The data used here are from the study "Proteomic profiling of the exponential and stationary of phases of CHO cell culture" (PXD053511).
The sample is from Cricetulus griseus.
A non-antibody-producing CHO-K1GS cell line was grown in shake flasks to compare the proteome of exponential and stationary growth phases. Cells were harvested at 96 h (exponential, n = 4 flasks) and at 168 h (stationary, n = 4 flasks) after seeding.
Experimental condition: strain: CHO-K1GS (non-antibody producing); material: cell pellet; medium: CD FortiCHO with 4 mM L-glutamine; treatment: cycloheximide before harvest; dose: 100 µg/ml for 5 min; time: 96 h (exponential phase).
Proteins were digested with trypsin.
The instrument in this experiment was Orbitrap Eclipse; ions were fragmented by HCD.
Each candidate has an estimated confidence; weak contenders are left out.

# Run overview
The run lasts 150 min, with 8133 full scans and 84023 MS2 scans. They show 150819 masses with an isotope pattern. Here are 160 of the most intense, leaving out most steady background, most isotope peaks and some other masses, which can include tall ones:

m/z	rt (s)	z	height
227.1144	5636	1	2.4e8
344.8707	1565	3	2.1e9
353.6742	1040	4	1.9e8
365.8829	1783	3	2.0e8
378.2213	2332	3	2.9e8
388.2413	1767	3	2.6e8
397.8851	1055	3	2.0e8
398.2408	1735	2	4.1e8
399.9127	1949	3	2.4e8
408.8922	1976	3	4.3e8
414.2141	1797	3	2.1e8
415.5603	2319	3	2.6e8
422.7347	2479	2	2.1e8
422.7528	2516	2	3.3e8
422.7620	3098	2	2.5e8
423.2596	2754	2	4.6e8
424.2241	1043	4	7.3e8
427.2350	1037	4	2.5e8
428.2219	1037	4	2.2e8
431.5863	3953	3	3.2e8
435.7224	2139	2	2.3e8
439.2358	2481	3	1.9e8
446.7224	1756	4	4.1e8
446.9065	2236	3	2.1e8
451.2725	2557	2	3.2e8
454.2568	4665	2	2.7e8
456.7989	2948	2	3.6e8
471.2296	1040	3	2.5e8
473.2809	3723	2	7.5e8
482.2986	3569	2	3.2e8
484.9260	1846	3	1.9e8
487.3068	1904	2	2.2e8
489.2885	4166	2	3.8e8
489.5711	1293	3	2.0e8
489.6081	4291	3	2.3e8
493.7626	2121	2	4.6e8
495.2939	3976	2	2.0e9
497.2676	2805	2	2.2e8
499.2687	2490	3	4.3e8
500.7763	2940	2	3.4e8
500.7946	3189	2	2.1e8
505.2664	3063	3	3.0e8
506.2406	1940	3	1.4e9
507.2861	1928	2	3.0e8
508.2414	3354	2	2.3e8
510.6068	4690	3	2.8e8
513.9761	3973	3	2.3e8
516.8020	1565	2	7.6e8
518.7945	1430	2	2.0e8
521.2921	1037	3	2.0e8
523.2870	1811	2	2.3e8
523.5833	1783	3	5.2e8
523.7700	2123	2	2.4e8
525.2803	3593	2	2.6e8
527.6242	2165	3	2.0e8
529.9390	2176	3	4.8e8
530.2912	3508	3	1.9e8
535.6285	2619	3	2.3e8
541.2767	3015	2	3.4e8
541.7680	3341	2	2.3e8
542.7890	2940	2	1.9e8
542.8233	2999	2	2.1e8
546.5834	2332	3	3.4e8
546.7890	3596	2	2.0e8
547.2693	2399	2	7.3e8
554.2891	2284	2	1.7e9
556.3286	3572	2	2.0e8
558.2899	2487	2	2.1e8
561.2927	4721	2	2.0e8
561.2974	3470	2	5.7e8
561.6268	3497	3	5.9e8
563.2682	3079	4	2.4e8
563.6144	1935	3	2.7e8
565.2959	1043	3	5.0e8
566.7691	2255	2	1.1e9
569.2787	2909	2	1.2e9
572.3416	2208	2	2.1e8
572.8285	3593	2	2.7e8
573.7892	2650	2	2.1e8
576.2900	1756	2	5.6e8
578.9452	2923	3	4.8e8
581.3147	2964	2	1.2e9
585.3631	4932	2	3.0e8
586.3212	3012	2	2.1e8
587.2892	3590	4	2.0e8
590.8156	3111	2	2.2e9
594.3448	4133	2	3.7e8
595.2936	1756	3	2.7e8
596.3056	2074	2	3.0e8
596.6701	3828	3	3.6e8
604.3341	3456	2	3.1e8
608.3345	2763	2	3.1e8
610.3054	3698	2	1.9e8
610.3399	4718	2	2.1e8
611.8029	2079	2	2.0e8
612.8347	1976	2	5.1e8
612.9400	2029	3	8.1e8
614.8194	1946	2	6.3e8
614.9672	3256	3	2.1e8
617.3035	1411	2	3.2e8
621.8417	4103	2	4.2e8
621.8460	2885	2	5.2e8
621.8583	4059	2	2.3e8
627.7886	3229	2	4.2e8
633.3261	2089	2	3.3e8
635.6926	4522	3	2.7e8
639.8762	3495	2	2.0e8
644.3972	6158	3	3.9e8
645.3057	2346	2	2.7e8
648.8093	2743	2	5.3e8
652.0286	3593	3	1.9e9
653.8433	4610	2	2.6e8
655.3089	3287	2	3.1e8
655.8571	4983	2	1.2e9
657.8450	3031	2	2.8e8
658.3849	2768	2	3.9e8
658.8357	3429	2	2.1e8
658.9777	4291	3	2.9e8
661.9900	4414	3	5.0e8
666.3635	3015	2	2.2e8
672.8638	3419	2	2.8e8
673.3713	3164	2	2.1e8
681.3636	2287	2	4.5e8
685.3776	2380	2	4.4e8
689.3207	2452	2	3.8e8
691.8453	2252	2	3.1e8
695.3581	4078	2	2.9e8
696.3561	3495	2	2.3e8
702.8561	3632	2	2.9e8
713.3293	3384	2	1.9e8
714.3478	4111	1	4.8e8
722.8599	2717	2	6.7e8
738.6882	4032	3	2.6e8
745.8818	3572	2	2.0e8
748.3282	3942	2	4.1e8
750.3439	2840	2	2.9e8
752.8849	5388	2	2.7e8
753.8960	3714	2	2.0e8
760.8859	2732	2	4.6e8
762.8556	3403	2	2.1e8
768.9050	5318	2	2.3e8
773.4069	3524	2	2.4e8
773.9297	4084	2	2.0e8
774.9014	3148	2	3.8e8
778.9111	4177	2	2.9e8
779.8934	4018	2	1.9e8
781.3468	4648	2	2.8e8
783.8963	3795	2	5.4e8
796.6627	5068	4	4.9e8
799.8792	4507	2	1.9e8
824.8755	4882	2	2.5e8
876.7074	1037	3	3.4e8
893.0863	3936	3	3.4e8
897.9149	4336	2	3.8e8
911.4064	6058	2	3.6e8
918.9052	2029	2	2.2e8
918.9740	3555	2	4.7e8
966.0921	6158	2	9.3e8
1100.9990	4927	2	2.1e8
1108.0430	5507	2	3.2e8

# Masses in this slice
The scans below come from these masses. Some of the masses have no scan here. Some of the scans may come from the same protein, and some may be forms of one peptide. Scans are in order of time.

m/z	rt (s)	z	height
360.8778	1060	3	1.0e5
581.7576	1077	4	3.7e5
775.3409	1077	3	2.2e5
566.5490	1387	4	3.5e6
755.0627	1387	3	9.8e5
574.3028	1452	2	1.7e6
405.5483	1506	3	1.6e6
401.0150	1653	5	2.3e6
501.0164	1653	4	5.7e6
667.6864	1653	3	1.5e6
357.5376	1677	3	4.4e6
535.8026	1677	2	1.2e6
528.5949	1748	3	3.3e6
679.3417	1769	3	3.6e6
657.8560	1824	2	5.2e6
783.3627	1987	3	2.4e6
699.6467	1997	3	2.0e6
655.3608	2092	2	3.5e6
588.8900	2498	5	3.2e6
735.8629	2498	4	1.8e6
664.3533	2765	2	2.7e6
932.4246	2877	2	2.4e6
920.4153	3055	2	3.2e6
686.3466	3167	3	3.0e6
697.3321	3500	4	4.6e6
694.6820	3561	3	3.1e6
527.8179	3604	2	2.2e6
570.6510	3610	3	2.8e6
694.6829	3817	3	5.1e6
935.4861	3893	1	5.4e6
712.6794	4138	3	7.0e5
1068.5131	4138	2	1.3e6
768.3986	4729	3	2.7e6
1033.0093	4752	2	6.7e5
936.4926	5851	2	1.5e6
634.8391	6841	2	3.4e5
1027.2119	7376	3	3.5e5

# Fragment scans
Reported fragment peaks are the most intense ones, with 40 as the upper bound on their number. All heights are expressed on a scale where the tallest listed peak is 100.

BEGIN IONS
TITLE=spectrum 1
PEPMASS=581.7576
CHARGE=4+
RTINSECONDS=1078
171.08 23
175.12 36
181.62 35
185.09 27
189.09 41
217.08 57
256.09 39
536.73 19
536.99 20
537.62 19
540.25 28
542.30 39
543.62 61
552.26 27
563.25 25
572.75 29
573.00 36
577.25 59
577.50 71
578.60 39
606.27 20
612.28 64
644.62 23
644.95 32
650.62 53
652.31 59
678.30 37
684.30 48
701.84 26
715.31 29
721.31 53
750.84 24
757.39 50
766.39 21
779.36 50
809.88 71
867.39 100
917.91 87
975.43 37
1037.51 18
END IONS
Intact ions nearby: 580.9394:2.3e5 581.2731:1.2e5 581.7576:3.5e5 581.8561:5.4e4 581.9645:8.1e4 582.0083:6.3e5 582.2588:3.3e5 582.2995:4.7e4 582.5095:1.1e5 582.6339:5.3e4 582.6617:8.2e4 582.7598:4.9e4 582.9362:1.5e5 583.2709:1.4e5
Best match: GSETDTDSEVHESASDKDSLSK (fairly high, 90%)
Assignments:
1037.51  y10
652.31  y12^2 +HE
701.84  y13^2 +V
809.88  y15^2 +SE
540.25  y15^3
867.39  y16^2 +D
578.60  y16^3
917.91  y17^2 +T
612.28  y17^3
975.43  y18^2 +D
650.62  y18^3
684.30  y19^3 +T
256.09  b3-H2O
577.25  precursor-H2O^4
577.50  precursor-NH3^4
189.09  SE-CO internal
217.08  SE internal

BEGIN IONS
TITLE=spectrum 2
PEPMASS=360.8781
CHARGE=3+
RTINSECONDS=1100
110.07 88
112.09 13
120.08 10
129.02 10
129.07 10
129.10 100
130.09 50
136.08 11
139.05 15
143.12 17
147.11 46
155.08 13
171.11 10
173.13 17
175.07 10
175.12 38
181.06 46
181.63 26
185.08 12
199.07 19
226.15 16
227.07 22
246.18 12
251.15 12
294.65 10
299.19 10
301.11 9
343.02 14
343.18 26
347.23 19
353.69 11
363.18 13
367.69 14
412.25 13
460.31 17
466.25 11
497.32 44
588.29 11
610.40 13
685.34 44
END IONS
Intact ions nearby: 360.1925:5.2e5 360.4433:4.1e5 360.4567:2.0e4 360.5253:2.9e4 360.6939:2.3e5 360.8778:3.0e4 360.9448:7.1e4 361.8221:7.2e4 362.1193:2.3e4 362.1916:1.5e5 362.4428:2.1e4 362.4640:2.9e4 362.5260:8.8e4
Best match: AGENVLPPKR (fairly high, 90%)
Assignments:
175.12  y1 +R
497.32  y4 +PPK
610.40  y5 +L
129.07  b2 +AG
112.09  Imm-R-NH3

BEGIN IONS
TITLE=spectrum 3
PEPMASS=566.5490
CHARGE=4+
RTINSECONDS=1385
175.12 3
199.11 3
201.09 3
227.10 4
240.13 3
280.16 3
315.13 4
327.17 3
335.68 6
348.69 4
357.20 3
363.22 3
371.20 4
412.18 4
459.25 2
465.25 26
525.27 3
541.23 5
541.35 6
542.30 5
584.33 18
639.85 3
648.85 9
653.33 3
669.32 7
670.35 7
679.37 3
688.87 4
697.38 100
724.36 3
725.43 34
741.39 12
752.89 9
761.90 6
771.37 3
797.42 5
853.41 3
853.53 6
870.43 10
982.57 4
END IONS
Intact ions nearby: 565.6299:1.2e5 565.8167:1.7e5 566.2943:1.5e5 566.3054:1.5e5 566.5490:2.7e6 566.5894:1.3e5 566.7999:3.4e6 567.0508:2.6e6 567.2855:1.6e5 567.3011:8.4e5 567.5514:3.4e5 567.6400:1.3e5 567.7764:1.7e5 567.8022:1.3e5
Best match: VKDAQQAEPEGQEKPSPAVVR (high, 99%)
Assignments:
175.12  y1 +R
541.35  y5
725.43  y7 +PS
363.22  y7^2
853.53  y8 +K
982.57  y9 +E
584.33  y11^2 +GQ
648.85  y12^2 +E
697.38  y13^2 +P
465.25  y13^3
761.90  y14^2 +E
797.42  y15^2 +A
542.30  b5
670.35  b6 +Q
335.68  b6^2
741.39  b7 +A
371.20  b7^2
870.43  b8 +E
639.85  y12-H2O^2
688.87  y13-NH3^2
752.89  y14-H2O^2
199.11  b4-NH3^2
525.27  b5-NH3
653.33  b6-NH3
327.17  b6-NH3^2
724.36  b7-NH3
853.41  b8-NH3
201.09  AE internal
227.10  EP internal
315.13  DAQ internal
412.18  PEGQ internal
541.23  PEGQE internal
669.32  PEGQEK internal

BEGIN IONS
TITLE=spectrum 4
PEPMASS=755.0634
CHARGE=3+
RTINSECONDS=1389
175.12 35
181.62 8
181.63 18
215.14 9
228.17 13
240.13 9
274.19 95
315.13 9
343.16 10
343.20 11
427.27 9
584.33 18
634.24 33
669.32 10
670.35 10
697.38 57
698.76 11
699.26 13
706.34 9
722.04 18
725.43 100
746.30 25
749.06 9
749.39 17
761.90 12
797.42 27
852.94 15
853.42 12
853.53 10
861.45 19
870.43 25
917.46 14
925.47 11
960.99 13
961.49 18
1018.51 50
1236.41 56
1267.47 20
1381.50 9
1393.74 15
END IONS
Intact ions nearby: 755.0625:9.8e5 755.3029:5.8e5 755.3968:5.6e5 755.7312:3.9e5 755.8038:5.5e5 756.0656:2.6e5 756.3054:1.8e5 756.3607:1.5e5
The same neutral mass as scan 3, in a different charge state and at about the same time. Shared peaks include scan 3's b8, y1, y7, y8, y11^2, y13^2, y14^2 and y15^2.
Best match: VKDAQQAEPEGQEKPSPAVVR (high, 99%)
Assignments:
175.12  y1 +R
274.19  y2 +V
725.43  y7
853.53  y8 +K
427.27  y8^2
584.33  y11^2 +GQE
1393.74  y13 +PE
697.38  y13^2
761.90  y14^2 +E
797.42  y15^2 +A
861.45  y16^2 +Q
925.47  y17^2 +Q
960.99  y18^2 +A
1018.51  y19^2 +D
722.04  y20^3 +K
228.17  b2 +VK
343.20  b3 +D
670.35  b6 +AQQ
870.43  b8 +AE
852.94  y16-NH3^2
749.06  precursor-H2O^3
749.39  precursor-NH3^3
315.13  DAQ internal
669.32  PEGQEK internal
961.49  y18^2 M+1

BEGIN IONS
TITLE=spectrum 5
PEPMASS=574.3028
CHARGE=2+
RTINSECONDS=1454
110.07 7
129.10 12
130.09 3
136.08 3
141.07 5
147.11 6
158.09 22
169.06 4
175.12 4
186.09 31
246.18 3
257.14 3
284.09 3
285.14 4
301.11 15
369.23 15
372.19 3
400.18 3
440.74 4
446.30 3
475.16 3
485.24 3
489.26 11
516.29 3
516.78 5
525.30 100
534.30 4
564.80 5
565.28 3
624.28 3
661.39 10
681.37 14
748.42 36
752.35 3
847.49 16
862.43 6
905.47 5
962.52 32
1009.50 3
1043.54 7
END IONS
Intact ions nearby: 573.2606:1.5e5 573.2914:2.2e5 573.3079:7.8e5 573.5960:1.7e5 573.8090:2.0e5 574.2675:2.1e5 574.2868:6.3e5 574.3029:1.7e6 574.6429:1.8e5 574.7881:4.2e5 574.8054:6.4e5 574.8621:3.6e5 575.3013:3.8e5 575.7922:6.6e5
Best match: NADVSSQTVVK (high, 99%)
Assignments:
147.11  y1 +K
246.18  y2 +V
446.30  y4 +TV
661.39  y6 +SQ
748.42  y7 +S
847.49  y8 +V
962.52  y9 +D
186.09  b2 +NA
301.11  b3 +D
400.18  b4 +V
129.10  y1-H2O
130.09  y1-NH3
169.06  b2-NH3
284.09  b3-NH3
158.09  a2
372.19  a4

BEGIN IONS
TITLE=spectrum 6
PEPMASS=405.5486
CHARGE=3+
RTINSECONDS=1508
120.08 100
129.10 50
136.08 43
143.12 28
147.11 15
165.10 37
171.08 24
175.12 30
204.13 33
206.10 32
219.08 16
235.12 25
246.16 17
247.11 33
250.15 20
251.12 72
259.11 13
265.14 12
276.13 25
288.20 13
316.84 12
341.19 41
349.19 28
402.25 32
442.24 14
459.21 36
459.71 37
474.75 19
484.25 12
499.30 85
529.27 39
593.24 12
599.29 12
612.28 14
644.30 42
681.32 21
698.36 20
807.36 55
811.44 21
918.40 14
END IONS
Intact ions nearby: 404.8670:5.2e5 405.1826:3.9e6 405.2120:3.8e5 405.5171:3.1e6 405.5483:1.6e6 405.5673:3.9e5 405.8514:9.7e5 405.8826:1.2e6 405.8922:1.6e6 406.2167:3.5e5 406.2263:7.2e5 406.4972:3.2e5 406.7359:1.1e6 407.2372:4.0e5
Best match: KAWENSPNIR (fairly high, 90%)
Assignments:
175.12  y1 +R
288.20  y2 +I
402.25  y3 +N
499.30  y4 +P
250.15  y4^2
612.28  b5-NH3
Likely also present: MFQYDSTHGK, 3+, precursor 405.18. Ions: y1 147.11, y2 204.13, y3 341.19, y4 442.24, y5 529.27, y6 644.30, y7 807.36

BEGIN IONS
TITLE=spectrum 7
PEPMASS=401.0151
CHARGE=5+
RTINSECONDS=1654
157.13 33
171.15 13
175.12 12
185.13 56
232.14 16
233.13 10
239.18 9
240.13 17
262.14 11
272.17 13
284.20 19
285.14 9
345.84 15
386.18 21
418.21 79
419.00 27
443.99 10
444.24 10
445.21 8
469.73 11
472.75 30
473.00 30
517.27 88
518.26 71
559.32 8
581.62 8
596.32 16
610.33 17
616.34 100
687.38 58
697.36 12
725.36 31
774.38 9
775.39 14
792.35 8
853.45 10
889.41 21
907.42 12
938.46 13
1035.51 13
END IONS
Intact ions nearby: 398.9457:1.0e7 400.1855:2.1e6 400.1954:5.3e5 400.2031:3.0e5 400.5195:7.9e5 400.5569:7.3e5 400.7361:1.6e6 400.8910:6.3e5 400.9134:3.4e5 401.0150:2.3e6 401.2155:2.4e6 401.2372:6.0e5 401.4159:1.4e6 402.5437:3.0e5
Best match: IDNRPLEKPYIRDEDK (fairly high, 90%)
Assignments:
262.14  y2 +DK
775.39  y6
938.46  y7 +Y
469.73  y7^2
1035.51  y8 +P
518.26  y8^2
345.84  y8^3
596.32  b5

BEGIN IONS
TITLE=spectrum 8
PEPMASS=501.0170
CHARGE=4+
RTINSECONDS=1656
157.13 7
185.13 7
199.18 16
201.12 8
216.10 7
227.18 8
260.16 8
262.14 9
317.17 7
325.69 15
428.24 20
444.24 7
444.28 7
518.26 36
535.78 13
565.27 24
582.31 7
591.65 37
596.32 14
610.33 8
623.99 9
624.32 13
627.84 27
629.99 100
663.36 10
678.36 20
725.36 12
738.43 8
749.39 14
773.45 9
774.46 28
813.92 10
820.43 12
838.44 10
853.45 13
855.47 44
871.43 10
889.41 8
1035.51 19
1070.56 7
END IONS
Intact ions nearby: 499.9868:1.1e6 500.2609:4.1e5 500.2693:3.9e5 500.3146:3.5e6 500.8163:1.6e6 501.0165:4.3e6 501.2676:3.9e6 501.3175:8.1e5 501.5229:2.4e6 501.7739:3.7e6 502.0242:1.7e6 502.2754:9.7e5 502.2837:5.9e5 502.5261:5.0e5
Same neutral mass as scan 7, in a different charge state and at about the same time. Recurring here: that scan's b5, y2, y8 and y8^2.
Best match: IDNRPLEKPYIRDEDK (fairly high, 90%)
Assignments:
262.14  y2 +DK
1035.51  y8
518.26  y8^2
582.31  y9^2 +K
591.65  y14^3
629.99  y15^3 +D
596.32  b5
838.44  b7 +LE
820.43  b7-H2O
201.12  a2

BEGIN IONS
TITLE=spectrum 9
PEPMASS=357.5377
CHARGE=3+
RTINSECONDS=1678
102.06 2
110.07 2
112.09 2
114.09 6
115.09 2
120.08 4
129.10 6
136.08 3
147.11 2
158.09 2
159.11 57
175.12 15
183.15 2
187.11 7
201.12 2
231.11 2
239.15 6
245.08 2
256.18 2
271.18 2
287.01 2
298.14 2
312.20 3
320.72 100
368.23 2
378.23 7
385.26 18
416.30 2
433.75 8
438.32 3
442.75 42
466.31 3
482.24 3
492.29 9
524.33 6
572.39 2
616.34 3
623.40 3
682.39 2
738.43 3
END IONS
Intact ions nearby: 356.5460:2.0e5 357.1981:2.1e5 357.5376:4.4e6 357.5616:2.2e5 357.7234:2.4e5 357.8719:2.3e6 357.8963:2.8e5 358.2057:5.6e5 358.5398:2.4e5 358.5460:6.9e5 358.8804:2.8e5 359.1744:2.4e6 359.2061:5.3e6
Best match: SVEDVRPLR (high, 99%)
Assignments:
175.12  y1 +R
385.26  y3 +PL
271.18  y4^2 +R
320.72  y5^2 +V
378.23  y6^2 +D
442.75  y7^2 +E
492.29  y8^2 +V
187.11  b2 +SV
158.09  y1-NH3
368.23  y3-NH3
524.33  y4-NH3
623.40  y5-NH3
312.20  y5-NH3^2
738.43  y6-NH3
433.75  y7-H2O^2
298.14  b3-H2O
159.11  a2
245.08  ED internal
256.18  VR internal
466.31  VRPL internal
102.06  Imm-E
112.09  Imm-R-NH3

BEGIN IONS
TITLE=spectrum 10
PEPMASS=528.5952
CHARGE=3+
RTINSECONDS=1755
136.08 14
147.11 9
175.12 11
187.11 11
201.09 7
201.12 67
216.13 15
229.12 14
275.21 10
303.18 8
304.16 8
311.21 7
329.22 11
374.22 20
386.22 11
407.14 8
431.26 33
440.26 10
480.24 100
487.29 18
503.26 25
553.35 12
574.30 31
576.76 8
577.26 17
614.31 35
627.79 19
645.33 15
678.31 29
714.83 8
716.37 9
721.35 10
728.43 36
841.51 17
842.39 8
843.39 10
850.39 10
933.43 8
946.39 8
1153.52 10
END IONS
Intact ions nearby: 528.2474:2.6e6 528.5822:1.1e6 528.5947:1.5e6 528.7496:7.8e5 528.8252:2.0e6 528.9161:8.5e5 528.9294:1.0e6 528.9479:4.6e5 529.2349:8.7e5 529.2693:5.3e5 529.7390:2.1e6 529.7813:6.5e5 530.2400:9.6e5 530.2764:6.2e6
Best match: EPKPESAEAAAEAAGR (fairly high, 90%)
Assignments:
175.12  y1 +R
303.18  y3 +AG
374.22  y4 +A
503.26  y5 +E
574.30  y6 +A
645.33  y7 +A
716.37  y8 +A
721.35  b7-H2O
850.39  b8-H2O

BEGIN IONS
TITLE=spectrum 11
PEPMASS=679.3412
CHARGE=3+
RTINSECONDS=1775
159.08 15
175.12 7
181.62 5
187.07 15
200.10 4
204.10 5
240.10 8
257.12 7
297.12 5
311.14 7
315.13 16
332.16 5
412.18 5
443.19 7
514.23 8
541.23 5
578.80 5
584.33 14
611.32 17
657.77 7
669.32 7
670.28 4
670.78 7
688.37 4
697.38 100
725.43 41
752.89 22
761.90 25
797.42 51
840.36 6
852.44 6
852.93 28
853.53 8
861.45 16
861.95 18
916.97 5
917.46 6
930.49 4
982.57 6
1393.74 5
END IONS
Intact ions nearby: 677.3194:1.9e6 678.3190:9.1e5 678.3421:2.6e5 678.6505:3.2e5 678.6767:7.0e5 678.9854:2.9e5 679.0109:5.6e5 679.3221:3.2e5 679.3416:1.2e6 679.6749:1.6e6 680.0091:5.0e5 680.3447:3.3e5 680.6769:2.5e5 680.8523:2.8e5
Relative to scan 3, the neutral mass is about 227.17 Da lighter. Shared peaks include that scan's y1, y7, y8, y9, y11^2, y13^2, y14^2 and y15^2. Shifted by that mass: that scan's b5 to 315.13 (b3 here), b6 to 443.19 (b4 here), b7 to 514.23 (b5 here).
Best match: DAQQAEPEGQEKPSPAVVR (high, 99%)
Assignments:
175.12  y1 +R
725.43  y7
853.53  y8 +K
982.57  y9 +E
584.33  y11^2 +GQ
1393.74  y13 +PE
697.38  y13^2
761.90  y14^2 +E
797.42  y15^2 +A
861.45  y16^2 +Q
187.07  b2 +DA
315.13  b3 +Q
443.19  b4 +Q
514.23  b5 +A
688.37  y13-H2O^2
752.89  y14-H2O^2
852.44  y16-H2O^2
852.93  y16-NH3^2
916.97  y17-NH3^2
297.12  b3-H2O
159.08  a2
200.10  AQ internal
257.12  QQ internal
412.18  PEGQ internal
541.23  PEGQE internal
669.32  PEGQEK internal
861.95  y16^2 M+1
917.46  y17-NH3^2 M+1

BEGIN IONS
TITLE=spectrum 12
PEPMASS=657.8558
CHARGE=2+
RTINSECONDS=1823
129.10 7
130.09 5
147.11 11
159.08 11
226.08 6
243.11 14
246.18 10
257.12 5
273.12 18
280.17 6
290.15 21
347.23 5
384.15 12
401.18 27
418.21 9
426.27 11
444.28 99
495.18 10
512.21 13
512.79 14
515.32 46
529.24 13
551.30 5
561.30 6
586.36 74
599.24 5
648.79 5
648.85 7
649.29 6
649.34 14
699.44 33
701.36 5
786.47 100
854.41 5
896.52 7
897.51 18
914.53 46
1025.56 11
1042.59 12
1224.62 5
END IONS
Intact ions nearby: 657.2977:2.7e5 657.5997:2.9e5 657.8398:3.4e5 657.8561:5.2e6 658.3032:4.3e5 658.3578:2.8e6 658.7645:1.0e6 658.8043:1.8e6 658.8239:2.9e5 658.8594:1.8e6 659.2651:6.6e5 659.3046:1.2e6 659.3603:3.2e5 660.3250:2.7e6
Best match: TGNQQSIAAPTVK (high, 99%)
Assignments:
147.11  y1 +K
246.18  y2 +V
347.23  y3 +T
444.28  y4 +P
515.32  y5 +A
586.36  y6 +A
699.44  y7 +I
786.47  y8 +S
914.53  y9 +Q
1042.59  y10 +Q
159.08  b2 +TG
273.12  b3 +N
401.18  b4 +Q
529.24  b5 +Q
129.10  y1-H2O
130.09  y1-NH3
426.27  y4-H2O
896.52  y9-H2O
897.51  y9-NH3
1025.56  y10-NH3
512.79  y10-H2O^2
384.15  b4-NH3
512.21  b5-NH3
599.24  b6-NH3
854.41  b9-NH3
648.85  precursor-H2O^2
649.34  precursor-NH3^2
243.11  NQ internal
257.12  QQ internal

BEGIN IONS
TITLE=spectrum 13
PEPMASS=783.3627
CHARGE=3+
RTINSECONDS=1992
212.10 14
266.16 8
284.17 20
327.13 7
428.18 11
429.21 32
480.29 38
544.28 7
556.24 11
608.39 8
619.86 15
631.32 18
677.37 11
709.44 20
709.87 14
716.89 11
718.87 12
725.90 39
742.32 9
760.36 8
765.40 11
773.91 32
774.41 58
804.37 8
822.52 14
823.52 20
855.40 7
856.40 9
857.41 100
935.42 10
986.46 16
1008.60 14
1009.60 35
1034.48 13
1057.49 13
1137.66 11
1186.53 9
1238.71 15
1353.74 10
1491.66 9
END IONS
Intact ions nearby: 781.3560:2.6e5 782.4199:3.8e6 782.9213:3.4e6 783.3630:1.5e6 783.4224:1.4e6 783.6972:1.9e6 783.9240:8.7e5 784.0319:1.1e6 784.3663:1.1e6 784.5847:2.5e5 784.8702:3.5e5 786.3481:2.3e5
Best match: SEKETTQMVQEAEPESGSQPR (high, 99%)
Assignments:
544.28  y5
631.32  y6 +S
760.36  y7 +E
857.41  y8 +P
429.21  y8^2
986.46  y9 +E
1057.49  y10 +A
1186.53  y11 +E
804.37  b7
935.42  b8 +M
1034.48  b9 +V
1491.66  b13

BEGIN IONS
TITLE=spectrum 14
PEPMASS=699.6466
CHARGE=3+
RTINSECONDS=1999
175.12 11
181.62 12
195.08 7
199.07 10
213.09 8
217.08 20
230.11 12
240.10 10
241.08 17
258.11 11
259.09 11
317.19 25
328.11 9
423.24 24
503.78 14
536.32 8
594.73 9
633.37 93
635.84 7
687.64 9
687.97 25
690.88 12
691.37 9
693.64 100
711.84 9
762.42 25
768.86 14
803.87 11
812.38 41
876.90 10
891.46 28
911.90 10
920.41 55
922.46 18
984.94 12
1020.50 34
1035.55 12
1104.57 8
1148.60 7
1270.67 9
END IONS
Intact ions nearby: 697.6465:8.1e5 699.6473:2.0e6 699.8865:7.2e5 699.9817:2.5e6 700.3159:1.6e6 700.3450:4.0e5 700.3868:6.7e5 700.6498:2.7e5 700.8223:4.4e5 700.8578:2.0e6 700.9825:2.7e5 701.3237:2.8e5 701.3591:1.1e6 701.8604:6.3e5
Best match: QESESNC(+57.02)NKEEEPIFTR (high, 99%)
Assignments:
175.12  y1 +R
423.24  y3 +FT
536.32  y4 +I
633.37  y5 +P
317.19  y5^2
762.42  y6 +E
891.46  y7 +E
1020.50  y8 +E
1148.60  y9 +K
711.84  y11^2 +C(+57.02)N
768.86  y12^2 +N
812.38  y13^2 +S
876.90  y14^2 +E
920.41  y15^2 +S
984.94  y16^2 +E
258.11  b2 +QE
803.87  y13-NH3^2
911.90  y15-NH3^2
240.10  b2-H2O
241.08  b2-NH3
328.11  b3-NH3
594.73  b10-H2O^2
230.11  a2
693.64  precursor-H2O^3
199.07  ES-H2O internal
217.08  ES internal
259.09  EE internal

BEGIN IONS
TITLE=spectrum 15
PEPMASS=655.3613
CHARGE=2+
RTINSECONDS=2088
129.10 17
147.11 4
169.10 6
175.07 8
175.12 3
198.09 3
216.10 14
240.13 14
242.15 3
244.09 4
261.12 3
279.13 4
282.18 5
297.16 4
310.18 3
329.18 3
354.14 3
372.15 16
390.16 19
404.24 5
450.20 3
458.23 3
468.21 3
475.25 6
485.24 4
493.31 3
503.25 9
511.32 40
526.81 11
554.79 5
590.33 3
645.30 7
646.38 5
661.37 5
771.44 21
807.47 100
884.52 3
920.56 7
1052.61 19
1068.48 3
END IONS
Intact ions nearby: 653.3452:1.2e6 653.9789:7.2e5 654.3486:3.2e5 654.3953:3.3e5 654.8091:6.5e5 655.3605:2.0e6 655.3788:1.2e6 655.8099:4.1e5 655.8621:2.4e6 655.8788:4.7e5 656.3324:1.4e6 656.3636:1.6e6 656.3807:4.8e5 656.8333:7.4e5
Best match: SSSQIPAQPPVAK (fairly high, 90%)
Assignments:
147.11  y1 +K
511.32  y5
807.47  y8 +PAQ
404.24  y8^2
920.56  y9 +I
175.07  b2 +SS
390.16  b4 +SQ
503.25  b5 +I
129.10  y1-H2O
244.09  b3-H2O
372.15  b4-H2O
485.24  b5-H2O
475.25  a5
169.10  PA internal
198.09  SQ-H2O internal
216.10  SQ internal
242.15  QI internal
282.18  IPA internal
297.16  PAQ internal
329.18  SQI internal
590.33  PAQPPV internal

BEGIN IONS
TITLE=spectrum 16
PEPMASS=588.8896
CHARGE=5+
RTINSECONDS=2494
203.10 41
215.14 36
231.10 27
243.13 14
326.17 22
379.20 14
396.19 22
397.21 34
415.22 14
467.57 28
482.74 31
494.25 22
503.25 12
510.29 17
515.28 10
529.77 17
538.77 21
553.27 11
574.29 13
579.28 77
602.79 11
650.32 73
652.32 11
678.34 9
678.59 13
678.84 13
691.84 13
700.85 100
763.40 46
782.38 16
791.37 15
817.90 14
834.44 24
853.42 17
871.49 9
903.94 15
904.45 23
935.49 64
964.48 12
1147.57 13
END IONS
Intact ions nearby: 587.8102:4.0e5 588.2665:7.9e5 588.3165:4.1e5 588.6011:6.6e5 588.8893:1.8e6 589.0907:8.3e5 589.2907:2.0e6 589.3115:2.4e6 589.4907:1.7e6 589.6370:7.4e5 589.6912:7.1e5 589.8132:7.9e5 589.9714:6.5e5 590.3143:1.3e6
Best match: TEPALDHEQITAAYPVEHSHLETHSK (fairly high, 90%)
Assignments:
602.79  y10^2
652.32  y11^2 +V
700.85  y12^2 +P
467.57  y12^3
782.38  y13^2 +Y
817.90  y14^2 +A
853.42  y15^2 +A
903.94  y16^2 +T
231.10  b2 +TE
691.84  y12-H2O^2
203.10  a2
326.17  PVE internal
397.21  PALD internal
904.45  y16^2 M+1

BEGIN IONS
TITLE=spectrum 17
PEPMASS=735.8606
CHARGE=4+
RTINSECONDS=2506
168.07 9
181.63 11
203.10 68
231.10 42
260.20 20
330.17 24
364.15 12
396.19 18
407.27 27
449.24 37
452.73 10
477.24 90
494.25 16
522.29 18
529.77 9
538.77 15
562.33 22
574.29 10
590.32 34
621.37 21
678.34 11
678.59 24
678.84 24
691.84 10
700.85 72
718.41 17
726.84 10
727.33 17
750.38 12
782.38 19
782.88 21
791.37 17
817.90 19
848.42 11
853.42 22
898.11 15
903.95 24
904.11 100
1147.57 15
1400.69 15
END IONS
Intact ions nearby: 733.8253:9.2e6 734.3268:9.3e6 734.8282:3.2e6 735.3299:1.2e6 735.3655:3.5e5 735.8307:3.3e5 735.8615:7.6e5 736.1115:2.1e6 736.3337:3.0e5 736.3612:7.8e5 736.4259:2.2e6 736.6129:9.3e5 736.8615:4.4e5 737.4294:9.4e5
The same neutral mass as scan 16, in a different charge state and at about the same time. The peaks in common include scan 16's b2, y12^2, y13^2, y14^2, y15^2 and y16^2.
Best match: TEPALDHEQITAAYPVEHSHLETHSK (low, 60%)
Assignments:
1400.69  y12
700.85  y12^2
782.38  y13^2 +Y
817.90  y14^2 +A
853.42  y15^2 +A
903.95  y16^2 +T
904.11  y24^3
678.34  y24^4
231.10  b2 +TE
691.84  y12-H2O^2
203.10  a2
678.59  y24^4 M+1
678.84  y24^4 M+2
782.88  y13^2 M+1

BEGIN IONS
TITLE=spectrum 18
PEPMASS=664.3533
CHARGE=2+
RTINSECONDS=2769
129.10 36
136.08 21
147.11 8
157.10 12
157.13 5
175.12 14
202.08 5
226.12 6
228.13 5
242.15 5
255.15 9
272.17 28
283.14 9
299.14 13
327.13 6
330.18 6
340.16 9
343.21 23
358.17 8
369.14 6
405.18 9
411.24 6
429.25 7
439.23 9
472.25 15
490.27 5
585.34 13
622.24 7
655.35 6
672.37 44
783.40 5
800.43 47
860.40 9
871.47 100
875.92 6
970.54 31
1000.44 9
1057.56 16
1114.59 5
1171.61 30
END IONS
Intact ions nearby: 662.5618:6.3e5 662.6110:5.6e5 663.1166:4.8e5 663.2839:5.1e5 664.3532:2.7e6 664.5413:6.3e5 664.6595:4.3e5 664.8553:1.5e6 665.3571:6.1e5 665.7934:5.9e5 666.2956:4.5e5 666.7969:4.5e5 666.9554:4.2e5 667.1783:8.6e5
Best match: GVGGSVAQSLEAPR (high, 99%)
Assignments:
175.12  y1 +R
272.17  y2 +P
343.21  y3 +A
472.25  y4 +E
585.34  y5 +L
672.37  y6 +S
800.43  y7 +Q
871.47  y8 +A
970.54  y9 +V
1057.56  y10 +S
1114.59  y11 +G
1171.61  y12 +G
157.10  b2 +GV
358.17  b5 +GGS
255.15  y2-NH3
783.40  y7-NH3
340.16  b5-H2O
439.23  b6-H2O
129.10  a2
330.18  a5
655.35  precursor-H2O^2
202.08  GGS internal

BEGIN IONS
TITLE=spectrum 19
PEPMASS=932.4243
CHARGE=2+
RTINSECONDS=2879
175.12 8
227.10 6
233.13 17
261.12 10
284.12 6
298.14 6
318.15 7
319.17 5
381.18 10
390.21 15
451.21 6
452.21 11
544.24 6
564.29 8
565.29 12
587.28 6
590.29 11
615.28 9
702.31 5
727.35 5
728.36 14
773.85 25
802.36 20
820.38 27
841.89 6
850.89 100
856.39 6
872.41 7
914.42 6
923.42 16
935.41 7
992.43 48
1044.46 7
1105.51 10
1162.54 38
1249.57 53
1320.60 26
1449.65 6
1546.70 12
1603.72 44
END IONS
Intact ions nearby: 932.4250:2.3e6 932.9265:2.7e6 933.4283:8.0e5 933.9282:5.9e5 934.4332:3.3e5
Best match: YPGPEASGLGDTEAEAGSR (high, 99%)
Assignments:
175.12  y1 +R
319.17  y3 +GS
390.21  y4 +A
590.29  y6 +AE
820.38  y8 +TE
935.41  y9 +D
992.43  y10 +G
1105.51  y11 +L
1162.54  y12 +G
1249.57  y13 +S
1320.60  y14 +A
1449.65  y15 +E
1546.70  y16 +P
773.85  y16^2
1603.72  y17 +G
802.36  y17^2
850.89  y18^2 +P
261.12  b2 +YP
318.15  b3 +G
544.24  b5 +PE
615.28  b6 +A
702.31  b7 +S
872.41  b9 +GL
1044.46  b11 +GD
841.89  y18-H2O^2
233.13  a2
587.28  a6
923.42  precursor-H2O^2
227.10  PE internal
284.12  GPE internal
298.14  PEA internal
381.18  PGPE internal
452.21  PGPEA internal

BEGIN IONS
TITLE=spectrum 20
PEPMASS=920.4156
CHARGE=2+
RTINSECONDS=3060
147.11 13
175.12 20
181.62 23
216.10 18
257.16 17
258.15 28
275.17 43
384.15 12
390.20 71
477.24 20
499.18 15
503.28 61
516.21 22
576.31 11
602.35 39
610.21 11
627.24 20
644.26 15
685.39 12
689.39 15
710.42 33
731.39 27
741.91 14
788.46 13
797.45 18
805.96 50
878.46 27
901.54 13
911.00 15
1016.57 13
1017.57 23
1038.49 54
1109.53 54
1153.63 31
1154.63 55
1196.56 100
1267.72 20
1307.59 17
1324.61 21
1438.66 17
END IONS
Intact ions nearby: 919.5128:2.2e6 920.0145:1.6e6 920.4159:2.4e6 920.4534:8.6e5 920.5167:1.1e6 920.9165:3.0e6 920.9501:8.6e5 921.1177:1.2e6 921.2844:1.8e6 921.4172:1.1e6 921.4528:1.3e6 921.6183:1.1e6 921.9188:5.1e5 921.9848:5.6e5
Best match: ADTNNQSAC(+57.02)FEVIDQK (high, 99%)
Assignments:
147.11  y1 +K
275.17  y2 +Q
390.20  y3 +D
503.28  y4 +I
602.35  y5 +V
731.39  y6 +E
878.46  y7 +F
1038.49  y8 +C(+57.02)
1109.53  y9 +A
1196.56  y10 +S
1324.61  y11 +Q
1438.66  y12 +N
516.21  b5
644.26  b6 +Q
257.16  y2-H2O
258.15  y2-NH3
1307.59  y11-NH3
384.15  b4-H2O
499.18  b5-NH3
627.24  b6-NH3
216.10  TN internal

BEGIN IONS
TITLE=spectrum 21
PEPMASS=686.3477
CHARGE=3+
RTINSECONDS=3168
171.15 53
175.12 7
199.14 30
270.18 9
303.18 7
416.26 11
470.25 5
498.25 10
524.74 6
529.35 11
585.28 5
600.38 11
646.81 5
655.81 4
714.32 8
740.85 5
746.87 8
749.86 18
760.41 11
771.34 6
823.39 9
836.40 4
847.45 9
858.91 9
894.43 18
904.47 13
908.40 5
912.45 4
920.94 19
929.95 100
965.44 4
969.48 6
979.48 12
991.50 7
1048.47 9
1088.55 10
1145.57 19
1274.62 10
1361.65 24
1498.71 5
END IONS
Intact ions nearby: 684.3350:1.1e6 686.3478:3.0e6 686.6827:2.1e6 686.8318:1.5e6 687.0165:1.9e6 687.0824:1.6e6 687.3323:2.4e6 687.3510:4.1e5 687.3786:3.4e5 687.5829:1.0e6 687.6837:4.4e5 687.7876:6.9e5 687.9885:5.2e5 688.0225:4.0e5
Best match: VVAAAFHSEGPSGSC(+57.02)ALLQR (high, 99%)
Assignments:
175.12  y1 +R
303.18  y2 +Q
416.26  y3 +L
529.35  y4 +L
600.38  y5 +A
760.41  y6 +C(+57.02)
847.45  y7 +S
904.47  y8 +G
991.50  y9 +S
1088.55  y10 +P
1145.57  y11 +G
1274.62  y12 +E
1361.65  y13 +S
1498.71  y14 +H
749.86  y14^2
823.39  y15^2 +F
858.91  y16^2 +A
894.43  y17^2 +A
929.95  y18^2 +A
979.48  y19^2 +V
199.14  b2 +VV
270.18  b3 +A
969.48  b10
740.85  y14-H2O^2
920.94  y18-H2O^2
171.15  a2

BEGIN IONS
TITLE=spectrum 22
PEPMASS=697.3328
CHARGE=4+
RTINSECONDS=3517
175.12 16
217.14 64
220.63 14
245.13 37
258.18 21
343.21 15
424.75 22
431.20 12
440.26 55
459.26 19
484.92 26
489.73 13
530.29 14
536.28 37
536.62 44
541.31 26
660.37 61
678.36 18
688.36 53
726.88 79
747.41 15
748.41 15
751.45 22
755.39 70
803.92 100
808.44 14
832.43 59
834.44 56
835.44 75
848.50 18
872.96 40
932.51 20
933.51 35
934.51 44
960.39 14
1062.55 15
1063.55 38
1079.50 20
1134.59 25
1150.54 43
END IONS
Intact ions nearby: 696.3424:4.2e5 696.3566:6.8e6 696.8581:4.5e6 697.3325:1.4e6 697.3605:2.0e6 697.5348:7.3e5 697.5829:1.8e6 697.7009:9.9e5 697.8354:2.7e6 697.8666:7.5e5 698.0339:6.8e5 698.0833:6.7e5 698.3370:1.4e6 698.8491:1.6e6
Best match: EKETNDENYGPGPSLRPPNVAC(+57.02)WR (fairly high, 90%)
Assignments:
175.12  y1 +R
678.36  y11^2
726.88  y12^2 +P
484.92  y12^3
755.39  y13^2 +G
803.92  y14^2 +P
536.28  y14^3
832.43  y15^2 +G
960.39  b8
536.62  y14^3 M+1

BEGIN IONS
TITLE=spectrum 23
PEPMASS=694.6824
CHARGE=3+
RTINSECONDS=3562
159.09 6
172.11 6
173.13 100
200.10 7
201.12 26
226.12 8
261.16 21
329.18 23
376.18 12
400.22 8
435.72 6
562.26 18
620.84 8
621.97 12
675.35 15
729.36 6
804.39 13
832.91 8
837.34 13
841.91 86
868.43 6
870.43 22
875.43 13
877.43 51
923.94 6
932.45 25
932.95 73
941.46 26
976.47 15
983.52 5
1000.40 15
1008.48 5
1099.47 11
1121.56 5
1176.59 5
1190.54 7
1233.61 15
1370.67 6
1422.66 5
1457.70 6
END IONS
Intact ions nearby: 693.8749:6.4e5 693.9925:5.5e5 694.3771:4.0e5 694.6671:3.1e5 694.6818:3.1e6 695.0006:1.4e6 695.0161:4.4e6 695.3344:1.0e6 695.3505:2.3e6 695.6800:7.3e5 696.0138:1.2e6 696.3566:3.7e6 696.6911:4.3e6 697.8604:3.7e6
Best match: SIQAPQSHGSLTAELWDNK (high, 99%)
Assignments:
261.16  y2 +NK
376.18  y3 +D
562.26  y4 +W
675.35  y5 +L
804.39  y6 +E
875.43  y7 +A
976.47  y8 +T
1176.59  y10 +SL
1233.61  y11 +G
1370.67  y12 +H
1457.70  y13 +S
729.36  y13^2
841.91  y15^2 +PQ
877.43  y16^2 +A
941.46  y17^2 +Q
201.12  b2 +SI
329.18  b3 +Q
400.22  b4 +A
832.91  y15-H2O^2
868.43  y16-H2O^2
932.45  y17-H2O^2
932.95  y17-NH3^2
173.13  a2
172.11  QA-CO internal
200.10  QA internal
226.12  PQ internal
159.09  Imm-W

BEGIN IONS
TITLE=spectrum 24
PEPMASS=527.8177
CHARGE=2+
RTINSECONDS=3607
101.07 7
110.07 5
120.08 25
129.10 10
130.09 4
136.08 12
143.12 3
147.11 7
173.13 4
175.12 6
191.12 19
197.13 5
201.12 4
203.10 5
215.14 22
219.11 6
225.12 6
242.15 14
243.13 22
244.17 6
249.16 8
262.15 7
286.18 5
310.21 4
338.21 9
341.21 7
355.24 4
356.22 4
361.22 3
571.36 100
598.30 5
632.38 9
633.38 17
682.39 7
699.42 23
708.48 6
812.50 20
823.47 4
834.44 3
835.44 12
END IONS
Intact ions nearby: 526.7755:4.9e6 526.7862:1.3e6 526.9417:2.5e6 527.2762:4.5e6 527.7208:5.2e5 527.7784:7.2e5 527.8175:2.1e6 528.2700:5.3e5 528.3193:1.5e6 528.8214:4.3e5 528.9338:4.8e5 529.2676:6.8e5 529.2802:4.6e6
Best match: ELLQPLVSR (high, 99%)
Assignments:
175.12  y1 +R
262.15  y2 +S
361.22  y3 +V
571.36  y5 +PL
286.18  y5^2
699.42  y6 +Q
812.50  y7 +L
243.13  b2 +EL
356.22  b3 +L
682.39  y6-NH3
341.21  y6-H2O^2
225.12  b2-H2O
338.21  b3-H2O
215.14  a2
242.15  LQ internal
310.21  PLV internal
355.24  LLQ internal
101.07  Imm-Q

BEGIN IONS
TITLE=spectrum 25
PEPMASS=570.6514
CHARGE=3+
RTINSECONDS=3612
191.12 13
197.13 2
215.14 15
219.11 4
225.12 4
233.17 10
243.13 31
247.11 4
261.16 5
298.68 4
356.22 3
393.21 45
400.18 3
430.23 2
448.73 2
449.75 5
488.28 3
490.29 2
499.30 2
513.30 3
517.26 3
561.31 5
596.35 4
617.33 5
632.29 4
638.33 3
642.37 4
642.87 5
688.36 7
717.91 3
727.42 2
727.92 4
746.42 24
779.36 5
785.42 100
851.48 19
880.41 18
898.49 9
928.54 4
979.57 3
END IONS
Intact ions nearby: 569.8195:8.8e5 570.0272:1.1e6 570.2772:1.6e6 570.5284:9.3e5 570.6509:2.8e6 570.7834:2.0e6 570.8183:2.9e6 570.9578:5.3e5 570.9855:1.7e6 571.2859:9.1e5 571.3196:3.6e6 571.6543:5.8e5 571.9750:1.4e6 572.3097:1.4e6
Best match: AFGGGIDIKPGTPPIGGR (fairly high, 90%)
Assignments:
499.30  y5
596.35  y6 +P
298.68  y6^2
851.48  y9 +PGT
979.57  y10 +K
490.29  y10^2
717.91  y15^2
746.42  y16^2 +G
219.11  b2 +AF
191.12  a2
Likely also present: ELIPAEEALR, 2+, precursor 570.82. Ions: b2 243.13, b3 356.22, y4 488.28, y5 617.33, y6 688.36, y7 785.42

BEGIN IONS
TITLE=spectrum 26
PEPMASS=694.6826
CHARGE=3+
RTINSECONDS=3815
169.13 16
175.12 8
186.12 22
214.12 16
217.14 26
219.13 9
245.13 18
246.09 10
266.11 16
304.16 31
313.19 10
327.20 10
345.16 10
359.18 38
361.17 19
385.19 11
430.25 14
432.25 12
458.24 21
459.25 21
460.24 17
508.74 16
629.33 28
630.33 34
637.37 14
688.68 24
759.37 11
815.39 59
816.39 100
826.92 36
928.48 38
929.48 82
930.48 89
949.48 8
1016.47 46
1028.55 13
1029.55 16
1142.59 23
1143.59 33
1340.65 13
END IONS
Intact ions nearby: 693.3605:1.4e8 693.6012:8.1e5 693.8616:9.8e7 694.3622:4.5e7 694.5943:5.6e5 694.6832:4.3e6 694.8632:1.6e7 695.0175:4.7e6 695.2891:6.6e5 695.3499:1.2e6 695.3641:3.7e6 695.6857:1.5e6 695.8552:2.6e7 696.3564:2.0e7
Best match: QGPFPSKPQVPDNDEIWK (low, 60%)
Assignments:
1016.47  y8
508.74  y8^2
1340.65  y11 +PQV
826.92  y14^2 +PSK
266.11  b3-NH3
949.48  b9-H2O
688.68  precursor-H2O^3
Likely also present: IMNVIGEPIDER, 2+, precursor 693.36. Ions: y1 175.12, b2 245.13, y2 304.16, b3 359.18, b4 458.24, y5 629.33, y7 815.39, y8 928.48

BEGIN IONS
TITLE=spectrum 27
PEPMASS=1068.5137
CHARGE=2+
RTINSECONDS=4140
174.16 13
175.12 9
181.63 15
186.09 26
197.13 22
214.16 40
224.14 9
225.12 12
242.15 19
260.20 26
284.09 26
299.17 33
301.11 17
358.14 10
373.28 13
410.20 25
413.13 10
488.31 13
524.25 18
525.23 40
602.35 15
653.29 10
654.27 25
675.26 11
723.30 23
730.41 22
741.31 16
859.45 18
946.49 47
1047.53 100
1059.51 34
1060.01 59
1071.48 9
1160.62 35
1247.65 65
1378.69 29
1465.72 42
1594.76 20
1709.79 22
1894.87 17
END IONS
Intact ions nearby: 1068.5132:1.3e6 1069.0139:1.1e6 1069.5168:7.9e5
Best match: QLGQDESMSITSEQNDILK (high, 99%)
Assignments:
260.20  y2 +LK
373.28  y3 +I
488.31  y4 +D
602.35  y5 +N
730.41  y6 +Q
859.45  y7 +E
946.49  y8 +S
1047.53  y9 +T
1160.62  y10 +I
1247.65  y11 +S
1378.69  y12 +M
1465.72  y13 +S
1594.76  y14 +E
1709.79  y15 +D
1894.87  y17 +GQ
242.15  b2 +QL
299.17  b3 +G
224.14  b2-H2O
225.12  b2-NH3
410.20  b4-NH3
524.25  b5-H2O
525.23  b5-NH3
653.29  b6-H2O
654.27  b6-NH3
741.31  b7-NH3
1071.48  b10-H2O
214.16  a2
1059.51  precursor-H2O^2
1060.01  precursor-NH3^2
186.09  GQ internal
301.11  GQD internal
358.14  QND internal

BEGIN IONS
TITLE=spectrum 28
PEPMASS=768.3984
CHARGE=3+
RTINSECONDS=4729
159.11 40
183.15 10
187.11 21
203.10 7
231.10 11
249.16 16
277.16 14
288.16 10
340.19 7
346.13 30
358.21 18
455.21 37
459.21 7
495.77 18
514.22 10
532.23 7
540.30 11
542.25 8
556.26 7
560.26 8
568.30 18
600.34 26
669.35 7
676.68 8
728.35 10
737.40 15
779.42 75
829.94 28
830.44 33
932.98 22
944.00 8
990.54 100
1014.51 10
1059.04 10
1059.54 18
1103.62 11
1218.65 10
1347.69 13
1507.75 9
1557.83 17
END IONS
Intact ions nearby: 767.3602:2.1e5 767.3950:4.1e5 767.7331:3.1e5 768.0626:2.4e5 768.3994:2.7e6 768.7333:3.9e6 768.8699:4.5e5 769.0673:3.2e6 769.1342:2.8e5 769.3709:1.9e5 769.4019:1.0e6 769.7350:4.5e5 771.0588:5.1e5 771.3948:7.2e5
Best match: SVTEDLTPIEDIPGVHPDLQK (high, 99%)
Assignments:
600.34  y5
737.40  y6 +H
990.54  y9 +PGV
495.77  y9^2
1103.62  y10 +I
1218.65  y11 +D
1347.69  y12 +E
1557.83  y14 +PI
779.42  y14^2
829.94  y15^2 +T
944.00  y17^2 +DL
1059.04  y19^2 +TE
187.11  b2 +SV
288.16  b3 +T
532.23  b5 +ED
514.22  b5-H2O
728.35  b7-H2O
159.11  a2
203.10  TE-CO internal
231.10  TE internal
340.19  PIE internal
346.13  TED internal
455.21  PIED internal
459.21  TEDL internal
568.30  PIEDI internal
830.44  y15^2 M+1
1059.54  y19^2 M+1

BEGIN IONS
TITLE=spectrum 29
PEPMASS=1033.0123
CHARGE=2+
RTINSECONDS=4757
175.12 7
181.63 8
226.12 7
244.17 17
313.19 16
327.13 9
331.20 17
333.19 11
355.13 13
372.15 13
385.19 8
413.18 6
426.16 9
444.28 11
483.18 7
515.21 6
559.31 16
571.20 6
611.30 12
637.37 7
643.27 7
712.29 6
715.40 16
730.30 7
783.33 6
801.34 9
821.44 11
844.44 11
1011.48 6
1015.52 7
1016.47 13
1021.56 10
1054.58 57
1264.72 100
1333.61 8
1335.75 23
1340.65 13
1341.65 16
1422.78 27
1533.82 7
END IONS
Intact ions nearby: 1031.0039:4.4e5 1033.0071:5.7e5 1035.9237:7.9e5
Best match: (-17.03)-QGPFPSKPQVPDNDEIWK (low, 60%)
Assignments:
333.19  y2 +WK
1016.47  y8
1340.65  y11 +PQV
413.18  b4
385.19  a4
1341.65  y11 M+1

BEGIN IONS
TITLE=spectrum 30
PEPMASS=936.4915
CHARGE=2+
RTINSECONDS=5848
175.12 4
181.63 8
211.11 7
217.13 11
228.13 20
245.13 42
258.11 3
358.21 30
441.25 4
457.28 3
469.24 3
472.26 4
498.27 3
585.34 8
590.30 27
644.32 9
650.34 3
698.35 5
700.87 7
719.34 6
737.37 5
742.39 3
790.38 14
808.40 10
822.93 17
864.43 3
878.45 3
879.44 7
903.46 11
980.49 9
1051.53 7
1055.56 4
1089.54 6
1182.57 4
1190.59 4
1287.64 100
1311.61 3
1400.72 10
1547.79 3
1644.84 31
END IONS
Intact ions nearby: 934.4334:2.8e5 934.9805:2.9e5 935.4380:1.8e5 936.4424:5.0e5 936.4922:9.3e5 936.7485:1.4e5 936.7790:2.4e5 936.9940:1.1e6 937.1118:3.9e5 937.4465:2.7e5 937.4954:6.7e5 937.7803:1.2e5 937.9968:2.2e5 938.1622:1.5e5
Best match: VQPFLPTWLAEPSC(+57.02)VK (high, 99%)
Assignments:
590.30  y5
719.34  y6 +E
790.38  y7 +A
903.46  y8 +L
1089.54  y9 +W
1190.59  y10 +T
1287.64  y11 +P
644.32  y11^2
1400.72  y12 +L
700.87  y12^2
1547.79  y13 +F
1644.84  y14 +P
822.93  y14^2
228.13  b2 +VQ
472.26  b4 +PF
585.34  b5 +L
211.11  b2-NH3
217.13  PF-CO internal
245.13  PF internal
358.21  PFL internal
498.27  LPTW internal
698.35  PTWLAE internal
742.39  PFLPTW internal
Likely also present: EKLC(+57.02)YVALDFEQEMATAASSSSLEK, 3+, precursor 936.44. Ions: y6 650.34, y7 737.37, y8 808.40, b7 864.43, y9 879.44, y10 980.49, y11 1051.53, y12 1182.57, y13 1311.61

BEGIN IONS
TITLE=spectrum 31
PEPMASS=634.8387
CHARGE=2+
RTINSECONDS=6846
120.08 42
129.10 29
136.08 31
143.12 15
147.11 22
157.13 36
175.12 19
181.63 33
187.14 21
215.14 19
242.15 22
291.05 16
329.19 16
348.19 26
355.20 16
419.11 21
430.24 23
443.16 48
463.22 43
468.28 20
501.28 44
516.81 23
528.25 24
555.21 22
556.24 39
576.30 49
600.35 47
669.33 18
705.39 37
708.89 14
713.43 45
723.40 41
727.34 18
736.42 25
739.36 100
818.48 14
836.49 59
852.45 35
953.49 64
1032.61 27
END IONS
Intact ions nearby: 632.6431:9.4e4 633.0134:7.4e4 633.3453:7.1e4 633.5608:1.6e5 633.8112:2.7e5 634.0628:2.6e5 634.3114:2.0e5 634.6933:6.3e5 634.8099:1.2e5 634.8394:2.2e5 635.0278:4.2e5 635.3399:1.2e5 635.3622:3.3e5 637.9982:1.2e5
Best match: C(+39.99)LADILVATPGR (medium, 70%)
Assignments:
175.12  y1 +R
329.19  y3 +PG
430.24  y4 +T
501.28  y5 +A
600.35  y6 +V
713.43  y7 +L
443.16  b4
556.24  b5 +I
669.33  b6 +L
528.25  a5

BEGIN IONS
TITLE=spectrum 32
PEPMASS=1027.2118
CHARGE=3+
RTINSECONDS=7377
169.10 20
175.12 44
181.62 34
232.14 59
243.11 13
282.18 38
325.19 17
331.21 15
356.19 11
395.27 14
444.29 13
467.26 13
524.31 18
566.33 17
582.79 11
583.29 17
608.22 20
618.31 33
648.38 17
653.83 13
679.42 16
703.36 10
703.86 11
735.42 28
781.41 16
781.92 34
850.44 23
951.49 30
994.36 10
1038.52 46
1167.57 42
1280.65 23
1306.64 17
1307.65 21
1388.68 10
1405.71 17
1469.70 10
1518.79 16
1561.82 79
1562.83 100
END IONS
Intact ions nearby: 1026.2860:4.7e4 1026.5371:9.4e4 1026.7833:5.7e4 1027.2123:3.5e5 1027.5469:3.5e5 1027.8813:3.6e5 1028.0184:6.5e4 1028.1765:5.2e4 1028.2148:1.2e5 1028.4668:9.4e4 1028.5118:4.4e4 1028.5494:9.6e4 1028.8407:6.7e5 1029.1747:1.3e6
Best match: ANGISSYFPVQAAVIPALLESTDSGFLVGR (high, 99%)
Assignments:
175.12  y1 +R
232.14  y2 +G
331.21  y3 +V
444.29  y4 +L
648.38  y6 +GF
735.42  y7 +S
850.44  y8 +D
951.49  y9 +T
1038.52  y10 +S
1167.57  y11 +E
1280.65  y12 +L
1561.82  y15 +PAL
781.41  y15^2
243.11  b3 +ANG
356.19  b4 +I
1306.64  b13
1405.71  b14 +V
1518.79  b15 +I
1388.68  b14-NH3
169.10  PA internal
282.18  IPA internal
325.19  PVQ internal
395.27  IPAL internal
467.26  PVQAA internal
524.31  PALLE internal
566.33  PVQAAV internal
1307.65  b13 M+1
1562.83  y15 M+1

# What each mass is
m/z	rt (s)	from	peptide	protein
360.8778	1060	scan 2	AGENVLPPKR	Prrc2c
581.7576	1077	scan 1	GSETDTDSEVHESASDKDSLSK	Prrc2c
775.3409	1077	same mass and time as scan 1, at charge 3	GSETDTDSEVHESASDKDSLSK	Prrc2c
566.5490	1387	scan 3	VKDAQQAEPEGQEKPSPAVVR	Prrc2c
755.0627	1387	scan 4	VKDAQQAEPEGQEKPSPAVVR	Prrc2c
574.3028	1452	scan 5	NADVSSQTVVK	Prrc2c
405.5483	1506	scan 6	KAWENSPNIR	Prrc2c
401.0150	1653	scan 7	IDNRPLEKPYIRDEDK	Prrc2c
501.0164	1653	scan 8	IDNRPLEKPYIRDEDK	Prrc2c
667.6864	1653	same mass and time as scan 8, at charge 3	IDNRPLEKPYIRDEDK	Prrc2c
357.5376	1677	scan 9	SVEDVRPLR	Prrc2c
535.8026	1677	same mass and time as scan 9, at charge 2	SVEDVRPLR	Prrc2c
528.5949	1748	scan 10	EPKPESAEAAAEAAGR	Ddx51
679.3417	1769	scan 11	DAQQAEPEGQEKPSPAVVR	Prrc2c
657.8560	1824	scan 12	TGNQQSIAAPTVK	Prrc2c
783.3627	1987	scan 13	SEKETTQMVQEAEPESGSQPR	Prrc2c
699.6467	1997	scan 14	QESESNC(+57.02)NKEEEPIFTR	Prrc2c
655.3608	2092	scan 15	SSSQIPAQPPVAK	Prrc2c
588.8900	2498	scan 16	TEPALDHEQITAAYPVEHSHLETHSK	Prrc2c
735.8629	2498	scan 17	TEPALDHEQITAAYPVEHSHLETHSK (uncertain)	Prrc2c, if the peptide is right
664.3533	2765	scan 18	GVGGSVAQSLEAPR	Ddx51
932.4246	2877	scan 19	YPGPEASGLGDTEAEAGSR	Ddx51
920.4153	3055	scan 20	ADTNNQSAC(+57.02)FEVIDQK	Prrc2c
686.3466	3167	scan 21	VVAAAFHSEGPSGSC(+57.02)ALLQR	Ddx51
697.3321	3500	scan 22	EKETNDENYGPGPSLRPPNVAC(+57.02)WR	Prrc2c
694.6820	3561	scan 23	SIQAPQSHGSLTAELWDNK	Prrc2c
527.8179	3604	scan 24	ELLQPLVSR	Ddx51
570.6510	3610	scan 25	AFGGGIDIKPGTPPIGGR	Prrc2c
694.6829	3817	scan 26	QGPFPSKPQVPDNDEIWK (uncertain)	Prrc2c, if the peptide is right
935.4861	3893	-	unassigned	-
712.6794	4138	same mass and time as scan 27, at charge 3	QLGQDESMSITSEQNDILK	Prrc2c
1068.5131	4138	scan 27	QLGQDESMSITSEQNDILK	Prrc2c
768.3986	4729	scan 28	SVTEDLTPIEDIPGVHPDLQK	Ddx51
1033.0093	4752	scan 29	(-17.03)-QGPFPSKPQVPDNDEIWK (uncertain)	Prrc2c, if the peptide is right
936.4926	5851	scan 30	VQPFLPTWLAEPSC(+57.02)VK	Ddx51
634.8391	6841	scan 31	C(+39.99)LADILVATPGR (uncertain)	Ddx51, if the peptide is right
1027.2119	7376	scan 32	ANGISSYFPVQAAVIPALLESTDSGFLVGR	Ddx51

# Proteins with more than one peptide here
- Scans 1, 2, 3, 4, 5, 6, 7, 8, 9, 11, 12, 13, 14, 15, 16, 20, 22, 23, 25 and 27: 18 peptides of Protein PRRC2C isoform X2 (Prrc2c, A0A9J7JSD1). These scans cover residues 158-181, 198-216, 376-388, 601-617, 623-643, 821-846, 865-889, 1105-1117, 1246-1267, 1296-1311, 1498-1518, 1947-1965, 2098-2118, 2225-2234 and 2637-2654 of its 2870 residues. Scans 17, 26 and 29 may belong here too.
- Scans 10, 18, 19, 21, 24, 28, 30 and 32: 8 peptides of ATP-dependent RNA helicase (Ddx51, A0A3L7HMZ7). These scans cover residues 9-27, 46-61, 71-84, 144-159, 161-181, 185-214, 358-377 and 608-616 of its 637 residues. Scan 31 may belong here too.